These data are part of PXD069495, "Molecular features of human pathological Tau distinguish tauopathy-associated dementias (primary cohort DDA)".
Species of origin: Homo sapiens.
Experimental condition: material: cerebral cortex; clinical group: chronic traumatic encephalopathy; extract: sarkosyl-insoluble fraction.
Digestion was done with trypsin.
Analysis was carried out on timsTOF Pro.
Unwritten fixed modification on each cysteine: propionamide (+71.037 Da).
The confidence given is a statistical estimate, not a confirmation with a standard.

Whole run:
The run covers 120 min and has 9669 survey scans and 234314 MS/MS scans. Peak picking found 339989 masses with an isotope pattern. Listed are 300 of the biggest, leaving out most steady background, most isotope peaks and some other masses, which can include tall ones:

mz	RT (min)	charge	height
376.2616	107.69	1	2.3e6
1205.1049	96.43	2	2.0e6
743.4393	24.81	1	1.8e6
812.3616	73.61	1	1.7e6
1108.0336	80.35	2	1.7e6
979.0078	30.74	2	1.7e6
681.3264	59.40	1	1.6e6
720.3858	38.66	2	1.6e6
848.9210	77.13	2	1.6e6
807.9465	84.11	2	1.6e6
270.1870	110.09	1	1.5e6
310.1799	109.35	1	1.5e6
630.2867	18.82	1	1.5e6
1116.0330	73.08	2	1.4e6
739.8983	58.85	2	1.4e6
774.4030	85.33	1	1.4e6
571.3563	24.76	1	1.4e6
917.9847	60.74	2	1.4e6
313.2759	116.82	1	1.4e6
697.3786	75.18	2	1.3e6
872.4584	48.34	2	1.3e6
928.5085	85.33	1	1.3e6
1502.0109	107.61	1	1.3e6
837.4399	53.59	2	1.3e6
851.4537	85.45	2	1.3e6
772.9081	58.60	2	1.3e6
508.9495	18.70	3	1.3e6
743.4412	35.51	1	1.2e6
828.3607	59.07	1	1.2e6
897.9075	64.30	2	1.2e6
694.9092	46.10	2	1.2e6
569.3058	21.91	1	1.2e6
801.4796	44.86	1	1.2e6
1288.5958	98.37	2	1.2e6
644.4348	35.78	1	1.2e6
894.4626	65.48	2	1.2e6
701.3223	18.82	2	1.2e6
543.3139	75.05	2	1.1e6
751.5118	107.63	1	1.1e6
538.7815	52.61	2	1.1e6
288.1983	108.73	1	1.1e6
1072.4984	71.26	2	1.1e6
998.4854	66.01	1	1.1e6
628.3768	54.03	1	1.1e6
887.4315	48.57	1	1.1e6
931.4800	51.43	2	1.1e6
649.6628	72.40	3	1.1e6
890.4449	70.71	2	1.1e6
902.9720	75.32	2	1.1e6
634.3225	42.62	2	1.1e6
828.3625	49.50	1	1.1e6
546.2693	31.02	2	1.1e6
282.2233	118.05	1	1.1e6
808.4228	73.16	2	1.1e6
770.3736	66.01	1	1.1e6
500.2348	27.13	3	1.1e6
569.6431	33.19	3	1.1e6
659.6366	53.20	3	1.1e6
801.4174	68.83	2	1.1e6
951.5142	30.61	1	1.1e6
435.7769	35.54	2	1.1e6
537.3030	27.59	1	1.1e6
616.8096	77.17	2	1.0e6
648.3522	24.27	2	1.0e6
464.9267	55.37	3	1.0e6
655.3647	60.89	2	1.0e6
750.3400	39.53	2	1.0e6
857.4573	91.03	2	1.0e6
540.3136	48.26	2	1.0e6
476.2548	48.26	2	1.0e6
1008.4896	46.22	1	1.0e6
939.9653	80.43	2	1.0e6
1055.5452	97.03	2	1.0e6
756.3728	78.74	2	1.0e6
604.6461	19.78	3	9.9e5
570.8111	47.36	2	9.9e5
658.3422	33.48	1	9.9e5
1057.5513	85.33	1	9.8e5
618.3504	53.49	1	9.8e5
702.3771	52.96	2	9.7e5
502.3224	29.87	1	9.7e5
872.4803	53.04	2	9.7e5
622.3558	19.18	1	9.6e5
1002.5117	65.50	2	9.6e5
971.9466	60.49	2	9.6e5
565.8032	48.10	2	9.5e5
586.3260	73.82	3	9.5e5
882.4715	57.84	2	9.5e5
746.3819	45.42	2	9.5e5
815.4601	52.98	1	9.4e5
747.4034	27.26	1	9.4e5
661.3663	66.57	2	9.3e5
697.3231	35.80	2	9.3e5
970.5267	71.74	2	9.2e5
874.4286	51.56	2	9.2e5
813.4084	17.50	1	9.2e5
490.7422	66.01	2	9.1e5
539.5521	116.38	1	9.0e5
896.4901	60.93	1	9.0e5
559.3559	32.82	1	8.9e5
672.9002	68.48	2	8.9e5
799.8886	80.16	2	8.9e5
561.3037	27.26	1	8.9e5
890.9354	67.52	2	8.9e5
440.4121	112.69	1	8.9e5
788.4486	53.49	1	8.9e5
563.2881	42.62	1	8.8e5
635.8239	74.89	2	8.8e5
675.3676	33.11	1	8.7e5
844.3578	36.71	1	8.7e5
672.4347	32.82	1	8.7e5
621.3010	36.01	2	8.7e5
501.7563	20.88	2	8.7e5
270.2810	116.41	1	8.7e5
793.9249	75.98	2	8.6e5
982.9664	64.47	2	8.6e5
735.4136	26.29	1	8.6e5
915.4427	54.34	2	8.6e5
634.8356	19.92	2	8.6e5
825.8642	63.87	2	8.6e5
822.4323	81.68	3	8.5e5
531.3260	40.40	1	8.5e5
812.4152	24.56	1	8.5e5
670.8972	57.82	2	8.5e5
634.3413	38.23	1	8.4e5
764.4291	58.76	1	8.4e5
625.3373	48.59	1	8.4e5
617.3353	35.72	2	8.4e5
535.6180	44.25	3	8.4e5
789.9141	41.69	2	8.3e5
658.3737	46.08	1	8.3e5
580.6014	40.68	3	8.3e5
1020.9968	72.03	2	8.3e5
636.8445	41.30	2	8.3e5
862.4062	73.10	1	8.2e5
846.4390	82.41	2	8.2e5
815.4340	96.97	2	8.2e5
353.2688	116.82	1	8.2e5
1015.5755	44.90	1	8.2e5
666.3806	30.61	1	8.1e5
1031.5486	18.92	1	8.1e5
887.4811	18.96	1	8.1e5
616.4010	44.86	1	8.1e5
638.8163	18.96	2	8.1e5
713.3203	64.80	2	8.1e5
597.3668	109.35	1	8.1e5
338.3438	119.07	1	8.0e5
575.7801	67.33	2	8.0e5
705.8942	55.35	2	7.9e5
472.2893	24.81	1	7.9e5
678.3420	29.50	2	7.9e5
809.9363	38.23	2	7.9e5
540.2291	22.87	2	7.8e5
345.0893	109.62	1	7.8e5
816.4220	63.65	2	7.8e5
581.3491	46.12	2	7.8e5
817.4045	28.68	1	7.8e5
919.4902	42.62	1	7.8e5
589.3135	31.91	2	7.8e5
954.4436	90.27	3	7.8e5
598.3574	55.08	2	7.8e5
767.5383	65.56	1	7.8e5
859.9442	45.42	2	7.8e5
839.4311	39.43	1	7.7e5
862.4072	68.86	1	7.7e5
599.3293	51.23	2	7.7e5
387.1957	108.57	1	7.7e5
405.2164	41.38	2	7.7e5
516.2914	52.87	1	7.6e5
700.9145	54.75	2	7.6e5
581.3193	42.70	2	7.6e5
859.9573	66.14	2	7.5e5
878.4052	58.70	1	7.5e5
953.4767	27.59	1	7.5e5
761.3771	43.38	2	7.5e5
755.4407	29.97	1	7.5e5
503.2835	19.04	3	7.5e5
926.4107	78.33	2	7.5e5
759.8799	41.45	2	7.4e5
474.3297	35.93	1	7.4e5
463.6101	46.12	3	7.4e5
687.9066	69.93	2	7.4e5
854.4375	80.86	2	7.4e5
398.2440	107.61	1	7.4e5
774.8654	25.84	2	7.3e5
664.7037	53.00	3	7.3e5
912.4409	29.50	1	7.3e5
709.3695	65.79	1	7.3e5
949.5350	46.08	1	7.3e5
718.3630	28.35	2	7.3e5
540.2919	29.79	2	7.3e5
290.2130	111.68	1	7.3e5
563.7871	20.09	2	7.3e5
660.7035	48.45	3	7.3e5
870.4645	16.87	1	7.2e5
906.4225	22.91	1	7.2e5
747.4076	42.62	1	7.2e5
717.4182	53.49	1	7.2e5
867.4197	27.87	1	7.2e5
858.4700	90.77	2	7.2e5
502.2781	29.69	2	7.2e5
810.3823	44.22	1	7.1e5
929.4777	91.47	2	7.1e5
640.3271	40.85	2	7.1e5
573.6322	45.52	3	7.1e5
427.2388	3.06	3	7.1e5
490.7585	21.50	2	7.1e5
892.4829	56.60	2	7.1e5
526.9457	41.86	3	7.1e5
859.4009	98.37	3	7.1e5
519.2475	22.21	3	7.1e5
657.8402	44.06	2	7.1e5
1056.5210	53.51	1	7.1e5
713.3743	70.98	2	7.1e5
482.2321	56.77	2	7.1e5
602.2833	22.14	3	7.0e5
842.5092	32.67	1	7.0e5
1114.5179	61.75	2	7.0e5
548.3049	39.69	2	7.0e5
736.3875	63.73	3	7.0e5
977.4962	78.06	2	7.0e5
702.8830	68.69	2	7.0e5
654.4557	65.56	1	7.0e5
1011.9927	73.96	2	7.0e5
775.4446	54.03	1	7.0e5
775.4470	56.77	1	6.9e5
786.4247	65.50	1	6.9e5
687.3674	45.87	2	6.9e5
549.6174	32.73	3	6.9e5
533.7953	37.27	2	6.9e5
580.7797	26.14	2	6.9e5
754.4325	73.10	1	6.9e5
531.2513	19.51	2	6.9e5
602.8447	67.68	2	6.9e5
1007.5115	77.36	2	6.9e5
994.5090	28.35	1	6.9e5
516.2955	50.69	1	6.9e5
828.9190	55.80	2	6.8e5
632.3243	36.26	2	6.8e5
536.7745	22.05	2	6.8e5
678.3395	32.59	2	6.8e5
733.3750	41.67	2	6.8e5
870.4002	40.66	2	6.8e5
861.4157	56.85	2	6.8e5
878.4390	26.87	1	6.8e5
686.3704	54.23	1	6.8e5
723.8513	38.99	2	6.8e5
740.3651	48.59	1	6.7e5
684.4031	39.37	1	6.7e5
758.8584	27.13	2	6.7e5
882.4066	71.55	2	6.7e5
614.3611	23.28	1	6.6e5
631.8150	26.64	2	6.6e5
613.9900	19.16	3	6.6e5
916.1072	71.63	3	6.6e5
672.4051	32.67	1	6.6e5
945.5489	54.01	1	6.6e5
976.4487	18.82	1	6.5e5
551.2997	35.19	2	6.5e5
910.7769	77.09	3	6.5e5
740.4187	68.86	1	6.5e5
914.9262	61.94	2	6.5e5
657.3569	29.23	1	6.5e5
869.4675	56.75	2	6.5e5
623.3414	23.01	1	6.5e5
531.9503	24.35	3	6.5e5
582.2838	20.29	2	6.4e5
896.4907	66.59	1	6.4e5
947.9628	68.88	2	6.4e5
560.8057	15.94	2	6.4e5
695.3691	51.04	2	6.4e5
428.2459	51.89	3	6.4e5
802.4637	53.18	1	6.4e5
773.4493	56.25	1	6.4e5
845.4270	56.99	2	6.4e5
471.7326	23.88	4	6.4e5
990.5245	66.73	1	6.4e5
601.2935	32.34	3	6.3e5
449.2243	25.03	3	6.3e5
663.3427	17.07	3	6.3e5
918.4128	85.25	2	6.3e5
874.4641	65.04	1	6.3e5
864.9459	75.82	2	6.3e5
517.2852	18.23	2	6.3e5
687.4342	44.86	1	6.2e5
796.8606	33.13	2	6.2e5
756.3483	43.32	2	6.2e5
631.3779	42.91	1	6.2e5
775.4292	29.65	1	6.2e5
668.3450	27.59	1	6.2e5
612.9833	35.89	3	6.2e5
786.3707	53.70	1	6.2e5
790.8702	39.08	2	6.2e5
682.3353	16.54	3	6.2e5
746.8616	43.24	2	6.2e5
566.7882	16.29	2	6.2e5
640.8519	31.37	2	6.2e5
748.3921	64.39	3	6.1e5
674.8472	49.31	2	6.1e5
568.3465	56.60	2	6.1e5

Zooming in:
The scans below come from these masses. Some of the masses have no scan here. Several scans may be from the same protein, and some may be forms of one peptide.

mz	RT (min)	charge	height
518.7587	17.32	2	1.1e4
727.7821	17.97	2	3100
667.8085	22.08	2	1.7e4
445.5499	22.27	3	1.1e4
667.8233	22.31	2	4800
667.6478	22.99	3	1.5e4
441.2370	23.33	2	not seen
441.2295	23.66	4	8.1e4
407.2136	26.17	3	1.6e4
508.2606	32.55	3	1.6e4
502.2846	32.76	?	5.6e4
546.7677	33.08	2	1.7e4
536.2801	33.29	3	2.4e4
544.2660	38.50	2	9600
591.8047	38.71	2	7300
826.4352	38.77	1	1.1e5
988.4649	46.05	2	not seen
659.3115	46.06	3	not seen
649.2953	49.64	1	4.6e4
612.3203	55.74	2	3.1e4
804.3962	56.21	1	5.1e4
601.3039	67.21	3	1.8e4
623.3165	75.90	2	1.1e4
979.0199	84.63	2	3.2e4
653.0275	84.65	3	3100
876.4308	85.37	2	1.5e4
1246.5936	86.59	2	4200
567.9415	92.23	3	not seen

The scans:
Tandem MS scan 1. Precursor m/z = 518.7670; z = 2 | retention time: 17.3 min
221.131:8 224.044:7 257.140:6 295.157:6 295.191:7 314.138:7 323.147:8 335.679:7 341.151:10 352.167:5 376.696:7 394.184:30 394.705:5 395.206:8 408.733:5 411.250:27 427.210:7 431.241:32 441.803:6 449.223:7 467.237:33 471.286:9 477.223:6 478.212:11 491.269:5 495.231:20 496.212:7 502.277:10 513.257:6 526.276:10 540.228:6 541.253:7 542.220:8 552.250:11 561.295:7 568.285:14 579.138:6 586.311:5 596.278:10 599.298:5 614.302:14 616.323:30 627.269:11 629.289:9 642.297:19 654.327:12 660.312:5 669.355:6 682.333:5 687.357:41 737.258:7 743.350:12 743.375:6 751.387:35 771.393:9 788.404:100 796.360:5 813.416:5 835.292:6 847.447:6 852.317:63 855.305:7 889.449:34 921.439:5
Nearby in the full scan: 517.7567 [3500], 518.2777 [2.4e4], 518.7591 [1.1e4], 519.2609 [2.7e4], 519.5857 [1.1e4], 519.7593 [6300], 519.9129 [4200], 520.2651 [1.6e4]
Peak labels: y7 788.404; y6 687.357; y8 889.449; y3 431.241; internal ANAH 394.184; y5 616.323; b7 743.350; y4 502.277; y7-NH3 771.393; internal NAH 323.147; a2 221.131; y7++ 394.705; y5-NH3 599.298
First choice: FTTANAHFK
Confidence: 99%
Runners-up: none
Source protein: DmX-like protein 2 (DMXL2, Q8TDJ6)

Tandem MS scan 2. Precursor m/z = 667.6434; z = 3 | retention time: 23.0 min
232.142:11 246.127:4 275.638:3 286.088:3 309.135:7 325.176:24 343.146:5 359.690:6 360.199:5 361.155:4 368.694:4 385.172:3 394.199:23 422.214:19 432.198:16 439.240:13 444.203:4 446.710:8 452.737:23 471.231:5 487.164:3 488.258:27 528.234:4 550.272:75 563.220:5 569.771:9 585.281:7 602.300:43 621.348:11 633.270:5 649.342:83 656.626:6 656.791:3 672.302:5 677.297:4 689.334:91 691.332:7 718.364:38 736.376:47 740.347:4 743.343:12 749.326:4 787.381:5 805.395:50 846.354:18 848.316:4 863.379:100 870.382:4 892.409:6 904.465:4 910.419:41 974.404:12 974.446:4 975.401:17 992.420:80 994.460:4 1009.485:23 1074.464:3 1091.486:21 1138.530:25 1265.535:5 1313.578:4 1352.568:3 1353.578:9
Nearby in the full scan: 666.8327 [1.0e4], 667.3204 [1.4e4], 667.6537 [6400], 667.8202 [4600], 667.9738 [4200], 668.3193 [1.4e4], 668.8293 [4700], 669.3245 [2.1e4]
Peak labels: y7 863.379; y6 689.334; b6 649.342; y8 992.420; b5 550.272; b7 736.376; y5 602.300; b8 910.419; b7-H2O 718.364; y4 488.258; b10 1138.530; b6++ 325.176; b9 1009.485; y9 1091.486; b4 422.214; y7-NH3 846.354; y8-NH3 975.401; y7++ 432.198; y8-H2O 974.404; y2 232.142; a6 621.348; b10++ 569.771; b8-H2O++ 446.710; b3 309.135; y5-NH3 585.281; b8-H2O 892.409; b7-H2O++ 359.690; y10++ 633.270; y10 1265.535; y6-NH3 672.302; y3 360.199; internal VSC-H2O 343.146; y4-NH3 471.231; internal VSC 361.155; b7++ 368.694; y11 1352.568; b11++ 656.791; y9-NH3 1074.464; b5++ 275.638
First choice: HGNIQVSCVECSNQQGR
Confidence: 99%
Runners-up: none
Source protein: DmX-like protein 2 (DMXL2, Q8TDJ6)

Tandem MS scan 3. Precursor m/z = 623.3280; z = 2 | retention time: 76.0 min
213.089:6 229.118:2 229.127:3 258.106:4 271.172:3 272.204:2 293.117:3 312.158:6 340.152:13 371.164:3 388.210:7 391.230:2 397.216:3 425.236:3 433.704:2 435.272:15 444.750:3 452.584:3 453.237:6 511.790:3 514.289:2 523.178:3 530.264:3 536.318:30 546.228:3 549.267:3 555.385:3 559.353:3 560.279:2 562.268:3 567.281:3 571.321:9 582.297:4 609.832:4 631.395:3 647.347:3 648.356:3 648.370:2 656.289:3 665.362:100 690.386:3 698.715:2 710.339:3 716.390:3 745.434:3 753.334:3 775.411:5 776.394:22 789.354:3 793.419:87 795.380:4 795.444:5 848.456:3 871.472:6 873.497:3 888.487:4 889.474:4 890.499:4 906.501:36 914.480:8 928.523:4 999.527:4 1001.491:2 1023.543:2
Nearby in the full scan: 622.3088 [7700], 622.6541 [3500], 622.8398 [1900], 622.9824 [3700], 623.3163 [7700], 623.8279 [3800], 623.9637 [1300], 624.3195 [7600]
Peak labels: y5 665.362; y6 793.419; y7 906.501; y4 536.318; y6-NH3 776.394; y3 435.272; b3 340.152; y6-H2O++ 388.210; b4 453.237; a3 312.158; a2 213.089; y6-H2O 775.411; y7-H2O 888.487; y7-NH3 889.474; y6++ 397.216; y5-H2O 647.347; b6 710.339; y7-H2O++ 444.750; y2-NH3 271.172; internal EV 229.118
First choice: (pyro)-QEVLQETFIR
Confidence: 99%
Runners-up: none
Source protein: DmX-like protein 2 (DMXL2, Q8TDJ6)

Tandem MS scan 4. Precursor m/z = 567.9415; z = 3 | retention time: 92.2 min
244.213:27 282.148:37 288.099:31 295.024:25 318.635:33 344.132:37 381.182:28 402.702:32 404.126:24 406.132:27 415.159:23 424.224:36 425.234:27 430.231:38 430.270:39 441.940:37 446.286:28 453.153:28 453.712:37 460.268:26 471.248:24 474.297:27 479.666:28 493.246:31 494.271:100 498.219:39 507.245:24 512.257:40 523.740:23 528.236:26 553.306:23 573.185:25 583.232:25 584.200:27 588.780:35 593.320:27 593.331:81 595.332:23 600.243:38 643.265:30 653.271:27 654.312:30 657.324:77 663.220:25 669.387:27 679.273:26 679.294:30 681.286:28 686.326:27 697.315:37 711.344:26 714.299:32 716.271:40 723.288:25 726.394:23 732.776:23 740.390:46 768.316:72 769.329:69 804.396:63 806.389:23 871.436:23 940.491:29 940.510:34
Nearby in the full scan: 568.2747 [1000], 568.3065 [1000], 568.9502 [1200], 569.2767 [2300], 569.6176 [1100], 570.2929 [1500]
Peak labels: y4 494.271; y5-CH4SO 593.331; y5 657.324; b8-NH3 768.316; y6 804.396; internal LFY 424.224; y6++ 402.702; b7 714.299; b6 643.265; y3 381.182; b5 528.236; b4 415.159
First choice: NNDALDAALFYLSM(ox)K
Confidence: 99%
Runners-up: none
Source protein: DmX-like protein 2 (DMXL2, Q8TDJ6)

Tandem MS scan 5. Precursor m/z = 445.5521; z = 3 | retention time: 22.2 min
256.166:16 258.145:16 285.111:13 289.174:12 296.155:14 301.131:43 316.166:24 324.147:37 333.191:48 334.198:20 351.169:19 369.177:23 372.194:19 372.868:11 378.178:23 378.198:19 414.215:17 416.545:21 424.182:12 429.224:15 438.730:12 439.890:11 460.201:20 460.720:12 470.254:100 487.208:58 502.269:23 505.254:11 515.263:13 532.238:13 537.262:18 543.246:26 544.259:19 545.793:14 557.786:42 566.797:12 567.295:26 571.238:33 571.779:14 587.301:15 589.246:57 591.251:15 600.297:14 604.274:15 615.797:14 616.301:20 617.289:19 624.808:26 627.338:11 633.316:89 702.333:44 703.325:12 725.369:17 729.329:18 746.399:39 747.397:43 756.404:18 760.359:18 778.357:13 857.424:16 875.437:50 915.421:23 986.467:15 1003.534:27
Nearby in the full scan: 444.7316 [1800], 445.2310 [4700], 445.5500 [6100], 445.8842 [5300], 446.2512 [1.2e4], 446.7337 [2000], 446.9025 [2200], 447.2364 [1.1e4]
Peak labels: y3 470.254; y4 633.316; internal YHW 487.208; b5 589.246; y6 875.437; y2 333.191; b6 702.333; internal YH 301.131; y8-H2O++ 557.786; y5 746.399; internal HW 324.147; b5-H2O 571.238; y7 1003.534; y2-NH3 316.166; y7++ 502.269; y9-NH3++ 13C 616.301; b4 460.201; y8+++ 378.198; internal IYH 414.215; y6-H2O 857.424; internal EK 258.145; y6-H2O++ 429.224; y9-NH3++ 615.797; y8++ 566.797
First choice: SDEKEIYHWK
Confidence: 99%
Runners-up: none
Source protein: DmX-like protein 2 (DMXL2, Q8TDJ6)

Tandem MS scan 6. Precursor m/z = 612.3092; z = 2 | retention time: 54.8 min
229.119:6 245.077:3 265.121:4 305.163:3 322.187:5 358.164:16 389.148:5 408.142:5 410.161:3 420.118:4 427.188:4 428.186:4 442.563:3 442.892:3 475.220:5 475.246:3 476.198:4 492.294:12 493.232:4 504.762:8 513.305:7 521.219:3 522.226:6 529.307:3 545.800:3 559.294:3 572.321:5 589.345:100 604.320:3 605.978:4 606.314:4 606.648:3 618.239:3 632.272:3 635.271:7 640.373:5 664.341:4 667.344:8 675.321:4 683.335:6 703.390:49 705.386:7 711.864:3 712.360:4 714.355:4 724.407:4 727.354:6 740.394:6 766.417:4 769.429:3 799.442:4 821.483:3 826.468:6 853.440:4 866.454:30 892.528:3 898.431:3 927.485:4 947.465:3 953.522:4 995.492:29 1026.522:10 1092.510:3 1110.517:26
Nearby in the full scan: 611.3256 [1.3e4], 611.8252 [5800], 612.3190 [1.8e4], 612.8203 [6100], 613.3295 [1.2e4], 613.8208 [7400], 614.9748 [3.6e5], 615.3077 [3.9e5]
Peak labels: y5 589.345; y6 703.390; y7 866.454; y8 995.492; y9 1110.517; b3 358.164; y4 492.294; b5 635.271; b2 229.119; y5-NH3 572.321; y2 322.187; internal DEY 408.142; a4 493.232; b4 521.219; y2-NH3 305.163; internal DE 245.077; b5-NH3 618.239; y9-H2O 1092.510
First choice: LDEYNPGIFR
Confidence: 99%
Runners-up: none
Source protein: DmX-like protein 2 (DMXL2, Q8TDJ6)

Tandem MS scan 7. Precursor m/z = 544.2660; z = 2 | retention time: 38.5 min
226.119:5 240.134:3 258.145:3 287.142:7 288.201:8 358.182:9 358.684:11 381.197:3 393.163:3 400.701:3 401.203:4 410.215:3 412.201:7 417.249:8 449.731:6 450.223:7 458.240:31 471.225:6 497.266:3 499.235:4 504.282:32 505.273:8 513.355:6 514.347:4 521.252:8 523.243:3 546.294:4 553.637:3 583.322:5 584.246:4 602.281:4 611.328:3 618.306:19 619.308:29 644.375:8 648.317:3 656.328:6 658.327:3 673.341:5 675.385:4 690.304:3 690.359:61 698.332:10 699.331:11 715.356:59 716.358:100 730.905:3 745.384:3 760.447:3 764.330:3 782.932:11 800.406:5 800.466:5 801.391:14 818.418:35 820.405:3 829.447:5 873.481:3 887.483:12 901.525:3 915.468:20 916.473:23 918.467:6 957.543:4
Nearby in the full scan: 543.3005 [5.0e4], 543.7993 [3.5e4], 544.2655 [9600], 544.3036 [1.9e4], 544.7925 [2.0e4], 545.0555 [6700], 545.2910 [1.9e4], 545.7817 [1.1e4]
Peak labels: y5 690.359; y6 818.418; y4 504.282; y7++ 458.240; y7 13C 916.473; y7 915.468; y6-NH3 801.391; y2 288.201; y3 417.249; internal PQW 412.201; y7-NH3++ 449.731; y5-NH3 673.341; y6-H2O 800.406; internal PQWS 499.235; y6-NH3++ 401.203; b5 584.246; y6-H2O++ 400.701
First choice: GDPQWSELR
Confidence: 99%
Runners-up: none
Source protein: DmX-like protein 2 (DMXL2, Q8TDJ6)
Probable second peptide in the scan: GLSLPPACTR (2+), giving b3 258.145; y4 521.252; y5 618.306; y6 715.356

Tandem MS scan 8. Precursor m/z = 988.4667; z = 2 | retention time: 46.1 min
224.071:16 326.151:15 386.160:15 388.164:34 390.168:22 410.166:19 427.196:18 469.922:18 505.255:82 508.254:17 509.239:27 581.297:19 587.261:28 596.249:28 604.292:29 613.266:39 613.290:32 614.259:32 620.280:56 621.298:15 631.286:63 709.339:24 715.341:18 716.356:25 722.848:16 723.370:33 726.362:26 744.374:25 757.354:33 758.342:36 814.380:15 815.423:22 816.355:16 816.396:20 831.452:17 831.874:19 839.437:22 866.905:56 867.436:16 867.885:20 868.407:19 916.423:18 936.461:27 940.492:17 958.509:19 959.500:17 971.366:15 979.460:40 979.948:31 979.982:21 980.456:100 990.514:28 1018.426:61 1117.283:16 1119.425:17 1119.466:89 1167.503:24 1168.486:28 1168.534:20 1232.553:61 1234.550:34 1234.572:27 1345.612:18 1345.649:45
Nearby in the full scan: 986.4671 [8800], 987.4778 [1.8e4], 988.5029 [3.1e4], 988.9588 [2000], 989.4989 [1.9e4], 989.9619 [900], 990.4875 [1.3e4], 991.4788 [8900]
Peak labels: y9 1119.466; y4 505.255; b6 631.286; y10 1232.553; y8 1018.426; y5 620.280; y14++ 866.905; y11 1345.649; prec-H2O++ 979.460; b6-H2O 613.266; internal VCN 388.164; y6 757.354; b6-NH3 614.259; prec-NH3++ 979.948; b7-H2O 726.362; b7 744.374; b8-H2O 839.437; b9 958.509; y15++ 916.423; b9-H2O 940.492; y12++ 722.848; b15++ 814.380
First choice: GSVCNVLLTSCHDGVCR
Confidence: 99%
Runners-up: none
Source protein: DmX-like protein 2 (DMXL2, Q8TDJ6)

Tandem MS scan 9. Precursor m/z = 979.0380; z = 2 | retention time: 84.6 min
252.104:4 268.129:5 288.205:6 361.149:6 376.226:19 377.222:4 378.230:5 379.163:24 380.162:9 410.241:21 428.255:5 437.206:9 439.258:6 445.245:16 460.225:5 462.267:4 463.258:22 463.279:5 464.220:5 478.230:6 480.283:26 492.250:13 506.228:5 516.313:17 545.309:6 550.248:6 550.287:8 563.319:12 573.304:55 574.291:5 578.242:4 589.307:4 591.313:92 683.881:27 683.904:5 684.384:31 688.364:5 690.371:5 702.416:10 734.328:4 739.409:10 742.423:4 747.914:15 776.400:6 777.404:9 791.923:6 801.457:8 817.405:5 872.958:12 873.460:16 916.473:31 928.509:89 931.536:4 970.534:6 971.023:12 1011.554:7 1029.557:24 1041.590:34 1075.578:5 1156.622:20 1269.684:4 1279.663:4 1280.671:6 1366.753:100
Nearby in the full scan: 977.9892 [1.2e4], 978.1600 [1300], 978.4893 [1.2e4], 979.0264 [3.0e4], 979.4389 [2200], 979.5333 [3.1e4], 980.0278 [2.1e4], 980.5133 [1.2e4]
Peak labels: y12 1366.753; b5 591.313; y8 928.509; b5-H2O 573.304; y9 1041.590; b8 916.473; y12++ 13C 684.384; y12++ 683.881; b9 1029.557; internal YSQ 379.163; b4 463.258; y10 1156.622; b3 376.226; y4 516.313; y15++ 13C 873.460; b4-H2O 445.245; y13++ 747.914; a5 563.319; y15++ 872.958; y6 702.416; y13-NH3++ 739.409; b7 801.457; b9-H2O 1011.554; internal PLDL 439.258; internal YSQ-H2O 361.149; internal VYSQ 478.230; prec-NH3++ 970.534; y2 288.205; b6 688.364; b5-NH3 574.291; y11 1269.684
First choice: LVYSQPLDLPESVEVIR
Confidence: 99%
Runners-up: none
Source protein: DmX-like protein 2 (DMXL2, Q8TDJ6)

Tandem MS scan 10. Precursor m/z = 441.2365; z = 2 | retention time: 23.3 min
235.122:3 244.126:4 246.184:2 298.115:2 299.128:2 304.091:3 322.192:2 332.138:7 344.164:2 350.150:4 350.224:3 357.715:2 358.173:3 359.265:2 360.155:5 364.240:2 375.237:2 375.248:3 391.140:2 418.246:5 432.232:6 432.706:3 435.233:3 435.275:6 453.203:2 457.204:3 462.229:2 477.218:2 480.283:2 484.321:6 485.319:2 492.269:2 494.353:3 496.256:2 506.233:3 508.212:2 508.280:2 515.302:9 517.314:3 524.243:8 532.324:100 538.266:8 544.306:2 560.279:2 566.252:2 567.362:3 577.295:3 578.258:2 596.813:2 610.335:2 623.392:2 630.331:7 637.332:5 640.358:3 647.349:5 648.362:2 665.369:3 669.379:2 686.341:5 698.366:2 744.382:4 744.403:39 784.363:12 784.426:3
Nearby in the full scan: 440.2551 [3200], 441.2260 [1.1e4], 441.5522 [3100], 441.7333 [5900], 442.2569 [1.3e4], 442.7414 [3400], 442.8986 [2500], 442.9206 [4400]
Peak labels: y4 532.324; y6 744.403; y4-NH3 515.302; b3-H2O 332.138; y5-NH3 630.331; prec-H2O++ 432.232; y3 435.275; internal DPF 360.155; y5 647.349; y3-NH3 418.246; b3 350.150; b2 235.122
First choice: HPDPFLR
Confidence: 85%
Runners-up: none
Source protein: DmX-like protein 2 (DMXL2, Q8TDJ6)

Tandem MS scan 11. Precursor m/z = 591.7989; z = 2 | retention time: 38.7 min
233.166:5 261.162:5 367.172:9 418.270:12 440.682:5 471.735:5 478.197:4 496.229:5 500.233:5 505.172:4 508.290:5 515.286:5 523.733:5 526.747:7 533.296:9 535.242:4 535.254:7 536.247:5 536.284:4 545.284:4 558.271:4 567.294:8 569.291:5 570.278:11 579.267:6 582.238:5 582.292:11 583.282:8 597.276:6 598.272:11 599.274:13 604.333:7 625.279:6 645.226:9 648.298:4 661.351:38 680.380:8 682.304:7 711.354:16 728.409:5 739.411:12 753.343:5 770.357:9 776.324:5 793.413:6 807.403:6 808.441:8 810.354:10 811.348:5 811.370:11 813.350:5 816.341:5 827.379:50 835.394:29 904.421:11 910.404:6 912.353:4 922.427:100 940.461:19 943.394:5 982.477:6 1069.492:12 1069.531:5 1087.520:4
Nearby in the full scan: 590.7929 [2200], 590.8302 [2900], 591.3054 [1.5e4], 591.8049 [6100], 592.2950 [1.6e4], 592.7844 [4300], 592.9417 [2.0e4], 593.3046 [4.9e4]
Peak labels: y9 922.427; y7 661.351; y8 835.394; y10 1069.492; y4 418.270; y9-H2O 904.421; y5 533.296; prec-NH3++ 583.282; y6 604.333; y10++ 535.254; y10-NH3++ 526.747; b5 579.267; y5-H2O 515.286; a2 233.166; b2 261.162
First choice: LFSCGADGTLK
Confidence: 99%
Runners-up: none
Source protein: DmX-like protein 2 (DMXL2, Q8TDJ6)

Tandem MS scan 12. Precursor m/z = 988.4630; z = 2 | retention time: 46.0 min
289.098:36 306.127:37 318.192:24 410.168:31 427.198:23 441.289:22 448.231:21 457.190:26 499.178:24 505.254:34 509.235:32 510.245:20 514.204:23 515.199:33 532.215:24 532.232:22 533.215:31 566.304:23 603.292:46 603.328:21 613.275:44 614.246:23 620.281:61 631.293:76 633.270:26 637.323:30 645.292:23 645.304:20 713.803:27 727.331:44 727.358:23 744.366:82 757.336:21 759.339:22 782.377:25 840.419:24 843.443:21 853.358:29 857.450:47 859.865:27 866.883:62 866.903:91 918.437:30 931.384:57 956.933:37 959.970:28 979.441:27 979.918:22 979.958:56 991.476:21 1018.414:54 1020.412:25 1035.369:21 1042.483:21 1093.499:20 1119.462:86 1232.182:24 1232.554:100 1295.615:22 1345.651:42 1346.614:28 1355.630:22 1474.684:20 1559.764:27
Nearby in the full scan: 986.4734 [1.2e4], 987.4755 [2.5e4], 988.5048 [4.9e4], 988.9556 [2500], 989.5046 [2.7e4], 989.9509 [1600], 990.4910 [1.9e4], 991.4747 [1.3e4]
The same precursor as scan 8 and at about the same time. Shared peaks include scan 8's b6, b7, y4, y5, y8, y9, y10 and y14++.
Peak labels: y10 1232.554; y14++ 866.903; y9 1119.462; b7 744.366; b6 631.293; y5 620.281; y7 931.384; prec-NH3++ 979.958; y8 1018.414; b8 857.450; a6 603.292; b6-H2O 613.275; b7-NH3 727.331; internal CN 289.098; y4 505.254; prec-H2O++ 979.441; b8-NH3 840.419; b5 532.215; b5-H2O 514.204; y6 757.336; y3 448.231
First choice: GSVCNVLLTSCHDGVCR
Confidence: 99%
Runners-up: none
Source protein: DmX-like protein 2 (DMXL2, Q8TDJ6)

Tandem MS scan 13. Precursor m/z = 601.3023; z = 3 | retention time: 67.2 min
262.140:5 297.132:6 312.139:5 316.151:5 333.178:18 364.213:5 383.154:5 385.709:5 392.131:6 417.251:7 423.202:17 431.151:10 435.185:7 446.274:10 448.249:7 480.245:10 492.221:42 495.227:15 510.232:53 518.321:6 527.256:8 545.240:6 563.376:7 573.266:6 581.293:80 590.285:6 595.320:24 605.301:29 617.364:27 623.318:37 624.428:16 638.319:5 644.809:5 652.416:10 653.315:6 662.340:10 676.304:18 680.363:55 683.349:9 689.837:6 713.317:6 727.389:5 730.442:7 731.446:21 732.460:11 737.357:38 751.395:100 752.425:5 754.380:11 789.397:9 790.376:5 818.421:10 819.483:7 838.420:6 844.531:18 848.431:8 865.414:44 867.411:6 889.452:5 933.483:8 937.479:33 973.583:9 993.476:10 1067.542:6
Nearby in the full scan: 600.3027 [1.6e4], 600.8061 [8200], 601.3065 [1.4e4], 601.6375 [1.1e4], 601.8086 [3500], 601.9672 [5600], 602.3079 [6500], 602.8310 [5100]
Peak labels: y7 751.395; y5 581.293; y6 680.363; b5 510.232; b8 865.414; b5-H2O 492.221; b7 737.357; b6 623.318; y8 937.479; b6-H2O 605.301; a6 595.320; y3 333.178; b4 423.202; y4 480.245; internal TFAD 435.185; b12-NH3++ 653.315; y10++ 590.285; y3-NH3 316.151; y2 262.140; y11-NH3++ 638.319
First choice: HIDGSLNQWAVTFADK
Confidence: 99%
Runners-up: none
Source protein: DmX-like protein 2 (DMXL2, Q8TDJ6)

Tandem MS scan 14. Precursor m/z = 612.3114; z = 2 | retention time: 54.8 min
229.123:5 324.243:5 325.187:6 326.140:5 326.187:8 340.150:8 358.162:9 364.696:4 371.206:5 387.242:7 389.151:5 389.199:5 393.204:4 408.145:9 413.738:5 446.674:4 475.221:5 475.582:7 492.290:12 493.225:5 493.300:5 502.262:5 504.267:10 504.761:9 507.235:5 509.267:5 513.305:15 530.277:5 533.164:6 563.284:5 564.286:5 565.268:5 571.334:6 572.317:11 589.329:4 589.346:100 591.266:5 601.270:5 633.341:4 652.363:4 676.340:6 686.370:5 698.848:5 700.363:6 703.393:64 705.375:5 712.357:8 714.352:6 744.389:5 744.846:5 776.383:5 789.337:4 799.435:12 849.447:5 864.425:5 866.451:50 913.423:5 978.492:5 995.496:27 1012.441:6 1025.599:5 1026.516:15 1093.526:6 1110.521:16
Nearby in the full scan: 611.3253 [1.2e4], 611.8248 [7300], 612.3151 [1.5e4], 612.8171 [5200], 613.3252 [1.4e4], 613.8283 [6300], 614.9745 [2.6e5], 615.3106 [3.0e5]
The same precursor as scan 6 and at about the same time. Recurring here: scan 6's b2, b3, y4, y5, y6, y7, y8 and y9.
Peak labels: y5 589.346; y6 703.393; y7 866.451; y8 995.496; y9 1110.521; y4 492.290; y5-NH3 572.317; b3 358.162; b3-H2O 340.150; y6-NH3 686.370; b2 229.123; b7 789.337
First choice: LDEYNPGIFR
Confidence: 99%
Runners-up: none
Source protein: DmX-like protein 2 (DMXL2, Q8TDJ6)

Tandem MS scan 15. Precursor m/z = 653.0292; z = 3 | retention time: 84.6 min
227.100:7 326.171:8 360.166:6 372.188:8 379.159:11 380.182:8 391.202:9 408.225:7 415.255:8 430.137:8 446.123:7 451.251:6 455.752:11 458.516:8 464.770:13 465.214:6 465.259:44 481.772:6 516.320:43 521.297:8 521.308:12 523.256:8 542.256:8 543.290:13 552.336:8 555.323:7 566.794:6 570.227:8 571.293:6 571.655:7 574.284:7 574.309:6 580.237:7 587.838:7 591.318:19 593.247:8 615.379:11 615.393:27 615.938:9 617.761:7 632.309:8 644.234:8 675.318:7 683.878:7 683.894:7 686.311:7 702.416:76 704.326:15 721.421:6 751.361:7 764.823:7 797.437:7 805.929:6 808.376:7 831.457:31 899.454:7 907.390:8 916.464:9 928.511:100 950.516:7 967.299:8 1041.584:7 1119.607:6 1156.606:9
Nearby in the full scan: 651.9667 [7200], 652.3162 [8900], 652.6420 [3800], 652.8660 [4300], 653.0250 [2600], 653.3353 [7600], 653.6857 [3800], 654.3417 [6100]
The same neutral mass as scan 9, in a different charge state and at about the same time. Recurring here: scan 9's b5, b8, y4, y6, y8, y9, y10 and y12++.
Peak labels: y8 928.511; y6 702.416; y4 516.320; y7 831.457; b5 591.318; y5 615.379; y8-H2O++ 455.752; internal YSQ 379.159; b8 916.464; y10 1156.606; internal PLD 326.171; y9++ 521.297; b5-NH3 574.284; internal PE 227.100; b8-NH3 899.454; y12++ 683.878; y9 1041.584
First choice: LVYSQPLDLPESVEVIR
Confidence: 99%
Runners-up: none
Source protein: DmX-like protein 2 (DMXL2, Q8TDJ6)

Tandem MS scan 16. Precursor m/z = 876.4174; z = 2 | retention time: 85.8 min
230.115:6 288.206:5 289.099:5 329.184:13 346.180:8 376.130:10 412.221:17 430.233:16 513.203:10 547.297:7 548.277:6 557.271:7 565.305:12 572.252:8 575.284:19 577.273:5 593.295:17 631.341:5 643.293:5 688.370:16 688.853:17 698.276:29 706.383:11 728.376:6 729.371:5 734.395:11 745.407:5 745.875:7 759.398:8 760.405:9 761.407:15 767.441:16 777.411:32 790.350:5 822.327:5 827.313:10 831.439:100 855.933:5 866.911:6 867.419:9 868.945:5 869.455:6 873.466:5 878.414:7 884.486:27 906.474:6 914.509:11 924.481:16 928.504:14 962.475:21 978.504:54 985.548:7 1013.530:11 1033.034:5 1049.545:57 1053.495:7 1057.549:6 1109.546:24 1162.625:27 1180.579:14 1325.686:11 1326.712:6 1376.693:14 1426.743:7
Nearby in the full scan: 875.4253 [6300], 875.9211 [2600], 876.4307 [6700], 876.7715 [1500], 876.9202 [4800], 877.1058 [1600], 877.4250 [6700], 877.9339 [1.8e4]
Peak labels: y8 1109.546; y7 962.475; y11++ 688.853; y9 1180.579; y11 1376.693; y4 565.305; b3 376.130; prec-H2O++ 867.419; b5 572.252; y4-H2O 547.297; y12++ 745.875; y4-NH3 548.277; y5 728.376; b6 643.293; b7 790.350; y2 288.206
First choice: SCNPVAFSFYNYLR
Confidence: 99%
Runners-up: none
Source protein: DmX-like protein 2 (DMXL2, Q8TDJ6)

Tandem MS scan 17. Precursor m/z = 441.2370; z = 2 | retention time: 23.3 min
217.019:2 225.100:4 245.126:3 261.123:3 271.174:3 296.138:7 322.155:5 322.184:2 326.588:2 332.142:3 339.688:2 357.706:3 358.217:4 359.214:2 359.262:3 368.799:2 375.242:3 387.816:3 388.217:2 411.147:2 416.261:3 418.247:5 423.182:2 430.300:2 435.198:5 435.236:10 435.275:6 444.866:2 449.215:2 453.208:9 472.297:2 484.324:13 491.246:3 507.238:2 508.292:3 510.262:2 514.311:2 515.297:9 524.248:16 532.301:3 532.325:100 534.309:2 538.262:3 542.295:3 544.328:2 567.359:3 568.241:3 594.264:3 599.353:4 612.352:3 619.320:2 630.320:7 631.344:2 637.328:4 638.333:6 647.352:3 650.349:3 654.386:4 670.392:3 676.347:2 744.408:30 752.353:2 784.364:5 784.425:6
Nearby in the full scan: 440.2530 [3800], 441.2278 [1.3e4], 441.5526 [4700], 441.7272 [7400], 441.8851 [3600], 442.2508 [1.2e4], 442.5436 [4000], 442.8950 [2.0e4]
Same precursor as scan 10 and at about the same time. Shared peaks include that scan's y3, y4, y5 and y6.
Peak labels: y4 532.325; y6 744.408; y4-NH3 515.297; y5-NH3 630.320; y3 435.275; y3-NH3 418.247; a3 322.155; y5 647.352; b5 594.264; y2-NH3 271.174; y4-H2O 514.311
First choice: HPDPFLR
Confidence: 99%
Runners-up: none
Source protein: DmX-like protein 2 (DMXL2, Q8TDJ6)

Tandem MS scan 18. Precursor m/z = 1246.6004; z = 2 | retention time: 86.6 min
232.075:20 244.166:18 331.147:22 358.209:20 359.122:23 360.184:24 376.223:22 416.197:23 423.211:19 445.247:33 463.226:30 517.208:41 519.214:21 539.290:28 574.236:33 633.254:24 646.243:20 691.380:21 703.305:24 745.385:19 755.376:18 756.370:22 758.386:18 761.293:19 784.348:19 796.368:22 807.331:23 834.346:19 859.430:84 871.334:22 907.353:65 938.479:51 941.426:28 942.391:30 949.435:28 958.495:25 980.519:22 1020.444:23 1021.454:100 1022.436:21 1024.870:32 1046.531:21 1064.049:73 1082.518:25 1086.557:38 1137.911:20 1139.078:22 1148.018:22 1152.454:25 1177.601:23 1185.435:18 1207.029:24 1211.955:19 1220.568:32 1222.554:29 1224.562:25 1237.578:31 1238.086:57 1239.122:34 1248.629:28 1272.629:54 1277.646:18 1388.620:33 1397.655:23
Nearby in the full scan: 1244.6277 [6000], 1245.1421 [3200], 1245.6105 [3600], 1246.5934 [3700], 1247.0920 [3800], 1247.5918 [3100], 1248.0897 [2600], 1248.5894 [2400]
Peak labels: y8 859.430; b9 907.353; prec-NH3++ 1238.086; y11 1272.629; b5 517.208; y10 1086.557; b6 574.236; y4 445.247; b13-H2O 1388.620; b12 1220.568; prec-H2O++ 1237.578; y9 958.495; b10 1020.444; internal DGEG 359.122; b3 331.147; b2 232.075; y3 358.209; y7 745.385; y2 244.166
First choice: CGVADGEGFLSIWQVNQTASNPK
Confidence: 99%
Runners-up: none
Source protein: DmX-like protein 2 (DMXL2, Q8TDJ6)

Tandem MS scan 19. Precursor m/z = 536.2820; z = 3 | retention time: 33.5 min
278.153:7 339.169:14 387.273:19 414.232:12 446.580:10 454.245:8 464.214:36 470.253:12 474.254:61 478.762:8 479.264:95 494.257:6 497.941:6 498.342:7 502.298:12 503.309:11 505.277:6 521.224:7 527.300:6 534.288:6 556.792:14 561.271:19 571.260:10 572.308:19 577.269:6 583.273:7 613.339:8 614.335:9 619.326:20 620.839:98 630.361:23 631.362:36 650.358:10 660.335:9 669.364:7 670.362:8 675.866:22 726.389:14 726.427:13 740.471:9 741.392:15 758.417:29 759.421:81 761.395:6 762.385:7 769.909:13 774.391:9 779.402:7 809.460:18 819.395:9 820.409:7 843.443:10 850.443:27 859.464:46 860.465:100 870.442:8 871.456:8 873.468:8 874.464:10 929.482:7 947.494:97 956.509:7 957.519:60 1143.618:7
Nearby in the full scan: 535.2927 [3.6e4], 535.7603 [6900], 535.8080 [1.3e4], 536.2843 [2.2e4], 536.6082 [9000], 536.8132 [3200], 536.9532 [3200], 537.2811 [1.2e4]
Peak labels: y11++ 620.839; y8 947.494; y8++ 474.254; b5 464.214; y7 850.443; y10++ 572.308; b6 561.271; y5 650.358; y12+++ 446.580; b7 660.335; y6-NH3 762.385; y8-H2O 929.482; y12++ 669.364; y6 779.402; y10 1143.618; y4 494.257; y6-H2O 761.395
First choice: DAT(-h2o)PPPVPAERPSYK
Confidence: 55%
Runners-up: D(-h2o)ATPPPVPAERPSYK (35%)
The peaks do not settle the modification site.
Source protein: DmX-like protein 2 (DMXL2, Q8TDJ6)

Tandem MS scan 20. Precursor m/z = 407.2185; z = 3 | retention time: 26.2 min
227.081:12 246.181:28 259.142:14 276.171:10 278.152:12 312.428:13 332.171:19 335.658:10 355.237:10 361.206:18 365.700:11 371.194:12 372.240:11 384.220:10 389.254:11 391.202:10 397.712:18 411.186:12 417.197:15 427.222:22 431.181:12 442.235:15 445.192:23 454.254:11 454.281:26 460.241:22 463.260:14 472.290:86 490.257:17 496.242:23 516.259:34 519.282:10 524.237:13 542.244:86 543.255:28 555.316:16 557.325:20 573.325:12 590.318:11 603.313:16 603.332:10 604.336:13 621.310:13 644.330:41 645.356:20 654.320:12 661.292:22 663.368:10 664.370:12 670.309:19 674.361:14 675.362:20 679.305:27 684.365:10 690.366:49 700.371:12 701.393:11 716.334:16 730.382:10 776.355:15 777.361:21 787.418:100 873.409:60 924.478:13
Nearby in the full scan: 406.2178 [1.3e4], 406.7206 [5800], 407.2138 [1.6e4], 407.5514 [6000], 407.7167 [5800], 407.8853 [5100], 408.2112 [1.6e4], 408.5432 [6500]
Peak labels: y7 787.418; internal PSIED 542.244; y6 690.366; internal PPHPS 516.259; y2 246.181; internal SIED 445.192; internal PPH 332.171; y3 361.206; y4 490.257; y8 924.478; b3-H2O 278.152; b7++ 365.700; y5 603.332; b7 730.382
First choice: TPPHPSIEDVK
Confidence: 99%
Runners-up: none
Source protein: DmX-like protein 2 (DMXL2, Q8TDJ6)

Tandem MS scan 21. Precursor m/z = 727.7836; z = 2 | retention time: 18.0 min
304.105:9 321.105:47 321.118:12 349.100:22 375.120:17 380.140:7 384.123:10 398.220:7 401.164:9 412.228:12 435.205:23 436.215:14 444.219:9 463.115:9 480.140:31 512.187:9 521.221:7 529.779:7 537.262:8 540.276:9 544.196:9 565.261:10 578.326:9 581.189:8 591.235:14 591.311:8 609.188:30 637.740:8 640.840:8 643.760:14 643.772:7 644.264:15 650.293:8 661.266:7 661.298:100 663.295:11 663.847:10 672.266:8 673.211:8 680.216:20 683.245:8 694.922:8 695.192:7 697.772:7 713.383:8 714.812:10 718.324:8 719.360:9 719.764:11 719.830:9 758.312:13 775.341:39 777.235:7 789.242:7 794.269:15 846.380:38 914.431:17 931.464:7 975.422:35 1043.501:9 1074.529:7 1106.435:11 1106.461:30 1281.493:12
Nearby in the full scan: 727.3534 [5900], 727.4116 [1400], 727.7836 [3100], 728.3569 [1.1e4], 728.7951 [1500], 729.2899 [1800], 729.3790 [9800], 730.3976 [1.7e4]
Peak labels: y5 661.298; a2 321.105; y6 775.341; y7 846.380; y8 975.422; b3 480.140; b4 609.188; y9 1106.461; y3 435.205; b2 349.100; b5 680.216; y5-NH3 644.264; b6 794.269; y6-NH3 758.312; a4 581.189; b6-NH3 777.235
First choice: CCMEANPECNK
Confidence: 99%
Runners-up: none
Source protein: DmX-like protein 2 (DMXL2, Q8TDJ6)

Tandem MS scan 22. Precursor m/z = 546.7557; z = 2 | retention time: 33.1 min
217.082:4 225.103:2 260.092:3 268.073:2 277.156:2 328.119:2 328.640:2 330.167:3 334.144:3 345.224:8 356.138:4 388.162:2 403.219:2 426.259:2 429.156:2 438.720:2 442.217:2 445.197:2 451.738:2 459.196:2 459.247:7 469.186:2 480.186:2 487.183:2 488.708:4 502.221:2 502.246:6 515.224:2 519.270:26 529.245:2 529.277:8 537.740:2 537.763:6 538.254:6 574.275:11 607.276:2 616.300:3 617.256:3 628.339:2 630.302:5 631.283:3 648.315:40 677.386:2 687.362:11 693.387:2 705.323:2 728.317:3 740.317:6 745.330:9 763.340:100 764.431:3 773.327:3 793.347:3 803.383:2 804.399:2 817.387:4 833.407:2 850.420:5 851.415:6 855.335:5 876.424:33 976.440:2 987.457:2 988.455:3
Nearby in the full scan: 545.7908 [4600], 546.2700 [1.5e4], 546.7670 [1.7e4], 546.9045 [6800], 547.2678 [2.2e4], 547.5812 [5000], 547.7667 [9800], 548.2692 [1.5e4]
Peak labels: y6 763.340; y5 648.315; y7 876.424; y4 519.270; y6-H2O 745.330; y3 345.224; y4-NH3 502.246; y5-H2O 630.302; b2 217.082; b3 330.167; y5-NH3 631.283; b4 445.197; y7++ 438.720
First choice: DTLDECGLR
Confidence: 99%
Runners-up: none
Source protein: DmX-like protein 2 (DMXL2, Q8TDJ6)

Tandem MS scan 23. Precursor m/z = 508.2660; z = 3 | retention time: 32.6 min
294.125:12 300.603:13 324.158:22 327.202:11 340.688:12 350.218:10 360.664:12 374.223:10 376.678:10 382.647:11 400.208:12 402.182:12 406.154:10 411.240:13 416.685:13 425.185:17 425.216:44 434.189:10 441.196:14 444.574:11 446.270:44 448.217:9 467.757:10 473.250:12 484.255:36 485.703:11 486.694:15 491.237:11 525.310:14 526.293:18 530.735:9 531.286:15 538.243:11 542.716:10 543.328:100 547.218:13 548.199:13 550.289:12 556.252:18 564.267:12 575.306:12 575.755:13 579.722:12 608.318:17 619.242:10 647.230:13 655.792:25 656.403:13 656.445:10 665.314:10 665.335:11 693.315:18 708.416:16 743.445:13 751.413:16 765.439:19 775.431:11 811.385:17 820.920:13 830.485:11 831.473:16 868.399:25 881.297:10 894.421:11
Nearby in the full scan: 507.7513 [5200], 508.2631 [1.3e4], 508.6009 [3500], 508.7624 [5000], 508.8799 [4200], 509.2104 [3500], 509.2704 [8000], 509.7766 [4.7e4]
Peak labels: y5 543.328; b4 425.216; y4 446.270; y5-NH3 526.293; b6 693.315; b5 556.252; b8-H2O++ 425.185; y5-H2O 525.310; y6 656.403; y7 743.445; b3-H2O 294.125; b5-H2O 538.243; y8 830.485; b8++ 434.189
First choice: SSHLMHSSLPGLTR
Confidence: 99%
Runners-up: none
Source protein: DmX-like protein 2 (DMXL2, Q8TDJ6)

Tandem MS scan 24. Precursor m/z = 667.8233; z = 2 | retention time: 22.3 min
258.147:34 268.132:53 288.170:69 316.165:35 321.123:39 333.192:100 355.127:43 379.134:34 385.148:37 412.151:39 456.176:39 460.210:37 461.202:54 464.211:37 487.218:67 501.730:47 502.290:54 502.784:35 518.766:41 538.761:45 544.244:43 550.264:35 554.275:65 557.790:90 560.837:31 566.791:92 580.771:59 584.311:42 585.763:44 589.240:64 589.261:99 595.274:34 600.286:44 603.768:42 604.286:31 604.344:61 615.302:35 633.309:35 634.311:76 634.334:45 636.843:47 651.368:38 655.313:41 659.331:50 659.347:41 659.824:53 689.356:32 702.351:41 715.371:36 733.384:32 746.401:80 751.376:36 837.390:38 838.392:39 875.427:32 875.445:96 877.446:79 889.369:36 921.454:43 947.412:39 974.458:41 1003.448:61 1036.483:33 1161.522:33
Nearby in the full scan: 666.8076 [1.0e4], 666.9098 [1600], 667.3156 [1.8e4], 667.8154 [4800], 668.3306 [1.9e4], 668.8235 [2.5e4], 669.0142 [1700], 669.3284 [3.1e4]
Same neutral mass as scan 5, in a different charge state and at about the same time. Recurring here: that scan's b4, b5, y2, y4, y5, y6 and y8++.
Peak labels: y2 333.192; y6 875.445; y8++ 566.791; y8-H2O++ 557.790; y5 746.401; b5 589.240; b8++ 501.730; b9-H2O++ 585.763; b4 460.210; y2-NH3 316.165; y9-H2O++ 615.302; y4 633.309
First choice: SDEKEIYHWK
Confidence: 98%
Runners-up: none
Source protein: DmX-like protein 2 (DMXL2, Q8TDJ6)

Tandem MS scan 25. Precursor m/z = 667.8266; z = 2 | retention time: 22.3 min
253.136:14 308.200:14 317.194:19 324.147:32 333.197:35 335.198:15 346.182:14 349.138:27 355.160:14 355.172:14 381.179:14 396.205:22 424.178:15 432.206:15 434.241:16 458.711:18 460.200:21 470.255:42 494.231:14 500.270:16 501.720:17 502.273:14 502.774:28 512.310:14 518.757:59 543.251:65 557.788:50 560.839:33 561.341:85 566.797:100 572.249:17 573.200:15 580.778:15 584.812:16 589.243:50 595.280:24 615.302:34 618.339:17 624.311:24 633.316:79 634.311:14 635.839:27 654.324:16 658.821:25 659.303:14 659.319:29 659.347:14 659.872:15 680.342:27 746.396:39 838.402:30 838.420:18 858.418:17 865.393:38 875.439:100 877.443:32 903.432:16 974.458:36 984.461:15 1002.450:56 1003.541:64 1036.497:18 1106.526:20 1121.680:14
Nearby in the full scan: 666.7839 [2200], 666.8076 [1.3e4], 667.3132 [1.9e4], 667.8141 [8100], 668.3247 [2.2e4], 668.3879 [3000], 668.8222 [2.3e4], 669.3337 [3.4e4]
Same neutral mass as scan 5, at another charge and at about the same time. Shared peaks include that scan's y2, y3, y4, y5, y6, y7, y7++ and y8++.
Peak labels: y6 875.439; y8++ 566.797; y4 633.316; y7 1003.541; b8 1002.450; y8-H2O++ 557.788; b5 589.243; y3 470.255; y5 746.396; b7 865.393; a8 974.458; y2 333.197; y9-H2O++ 615.302; internal HW 324.147; prec-H2O++ 13C 659.319; prec-H2O++ 658.821; y9++ 624.311; b4 460.200; y6-NH3 858.418; internal EKEI 500.270; b8-H2O 984.461; prec-NH3++ 659.303; y7++ 502.273
First choice: SDEKEIYHWK
Confidence: 99%
Runners-up: none
Source protein: DmX-like protein 2 (DMXL2, Q8TDJ6)

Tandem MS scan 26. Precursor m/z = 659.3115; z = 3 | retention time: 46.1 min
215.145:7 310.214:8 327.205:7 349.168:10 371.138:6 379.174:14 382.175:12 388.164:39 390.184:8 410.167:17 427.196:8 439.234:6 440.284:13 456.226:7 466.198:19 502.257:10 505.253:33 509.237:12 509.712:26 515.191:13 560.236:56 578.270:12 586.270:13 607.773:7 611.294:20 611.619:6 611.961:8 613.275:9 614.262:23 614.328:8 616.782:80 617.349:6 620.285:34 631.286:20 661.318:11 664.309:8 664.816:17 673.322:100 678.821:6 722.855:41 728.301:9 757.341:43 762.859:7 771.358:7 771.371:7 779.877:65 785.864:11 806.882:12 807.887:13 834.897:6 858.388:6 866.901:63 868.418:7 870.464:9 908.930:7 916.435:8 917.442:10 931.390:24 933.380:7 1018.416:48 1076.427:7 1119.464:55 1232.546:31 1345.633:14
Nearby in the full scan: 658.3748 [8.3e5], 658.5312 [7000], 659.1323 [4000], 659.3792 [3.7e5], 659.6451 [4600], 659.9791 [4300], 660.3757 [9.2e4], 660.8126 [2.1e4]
Same neutral mass as scan 12, at another charge and at about the same time. Recurring here: scan 12's y4, y5, y6, y7, y8, y9, y10 and y14++.
Peak labels: y11++ 673.322; y10++ 616.782; y13++ 779.877; y14++ 866.901; y9++ 560.236; y9 1119.464; y8 1018.416; y6 757.341; y12++ 722.855; internal VCN 388.164; y5 620.285; y4 505.253; y10 1232.546; y8++ 509.712; y7 931.390; b6-NH3 614.262; y15+++ 611.294; b6 631.286; y7++ 466.198; y11-NH3++ 664.816; y6++ 379.174; y11 1345.633; internal NVLL 440.284; b5-NH3 515.191; y14+++ 578.270; y2 349.168; b6-H2O 613.275; y15++ 916.435; y11-H2O++ 664.309; y10-H2O++ 607.773; internal NVL 327.205; y13-NH3++ 771.358; y14-NH3++ 858.388; b12++ 678.821
First choice: GSVCNVLLTSCHDGVCR
Confidence: 99%
Runners-up: none
Source protein: DmX-like protein 2 (DMXL2, Q8TDJ6)

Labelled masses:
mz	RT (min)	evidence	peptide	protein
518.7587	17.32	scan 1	FTTANAHFK	DMXL2
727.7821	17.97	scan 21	CCMEANPECNK	DMXL2
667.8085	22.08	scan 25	SDEKEIYHWK	DMXL2
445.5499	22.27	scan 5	SDEKEIYHWK	DMXL2
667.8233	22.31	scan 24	SDEKEIYHWK	DMXL2
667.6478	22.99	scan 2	HGNIQVSCVECSNQQGR	DMXL2
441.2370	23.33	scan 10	HPDPFLR	DMXL2
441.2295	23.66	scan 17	HPDPFLR	DMXL2
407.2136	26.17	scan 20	TPPHPSIEDVK	DMXL2
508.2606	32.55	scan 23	SSHLMHSSLPGLTR	DMXL2
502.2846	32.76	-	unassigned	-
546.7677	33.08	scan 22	DTLDECGLR	DMXL2
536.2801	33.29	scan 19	DAT(-h2o)PPPVPAERPSYK (site uncertain)	DMXL2
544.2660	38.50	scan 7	GDPQWSELR	DMXL2
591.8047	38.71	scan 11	LFSCGADGTLK	DMXL2
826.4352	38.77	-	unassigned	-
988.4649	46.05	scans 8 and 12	GSVCNVLLTSCHDGVCR	DMXL2
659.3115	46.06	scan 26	GSVCNVLLTSCHDGVCR	DMXL2
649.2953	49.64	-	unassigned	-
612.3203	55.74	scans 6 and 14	LDEYNPGIFR	DMXL2
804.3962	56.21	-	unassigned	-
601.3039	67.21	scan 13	HIDGSLNQWAVTFADK	DMXL2
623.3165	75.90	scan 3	(pyro)-QEVLQETFIR	DMXL2
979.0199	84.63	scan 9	LVYSQPLDLPESVEVIR	DMXL2
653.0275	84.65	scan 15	LVYSQPLDLPESVEVIR	DMXL2
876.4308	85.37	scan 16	SCNPVAFSFYNYLR	DMXL2
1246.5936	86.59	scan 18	CGVADGEGFLSIWQVNQTASNPK	DMXL2
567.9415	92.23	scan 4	NNDALDAALFYLSM(ox)K	DMXL2

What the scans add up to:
- Scans 1, 2, 3, 4, 5, 6, 7, 8, 9, 10, 11, 12, 13, 14, 15, 16, 17, 18, 19, 20, 21, 22, 23, 24, 25 and 26: 19 peptides of DmX-like protein 2 (DMXL2, Q8TDJ6). These scans cover residues 55-71, 250-266, 527-536, 616-631, 976-992, 1029-1049, 1515-1528, 1560-1568, 1623-1631, 1660-1674, 1792-1798, 1832-1845, 1886-1894, 2242-2252, 2432-2446, 2621-2630, 2821-2843 and 3008-3018 of its 3036 residues.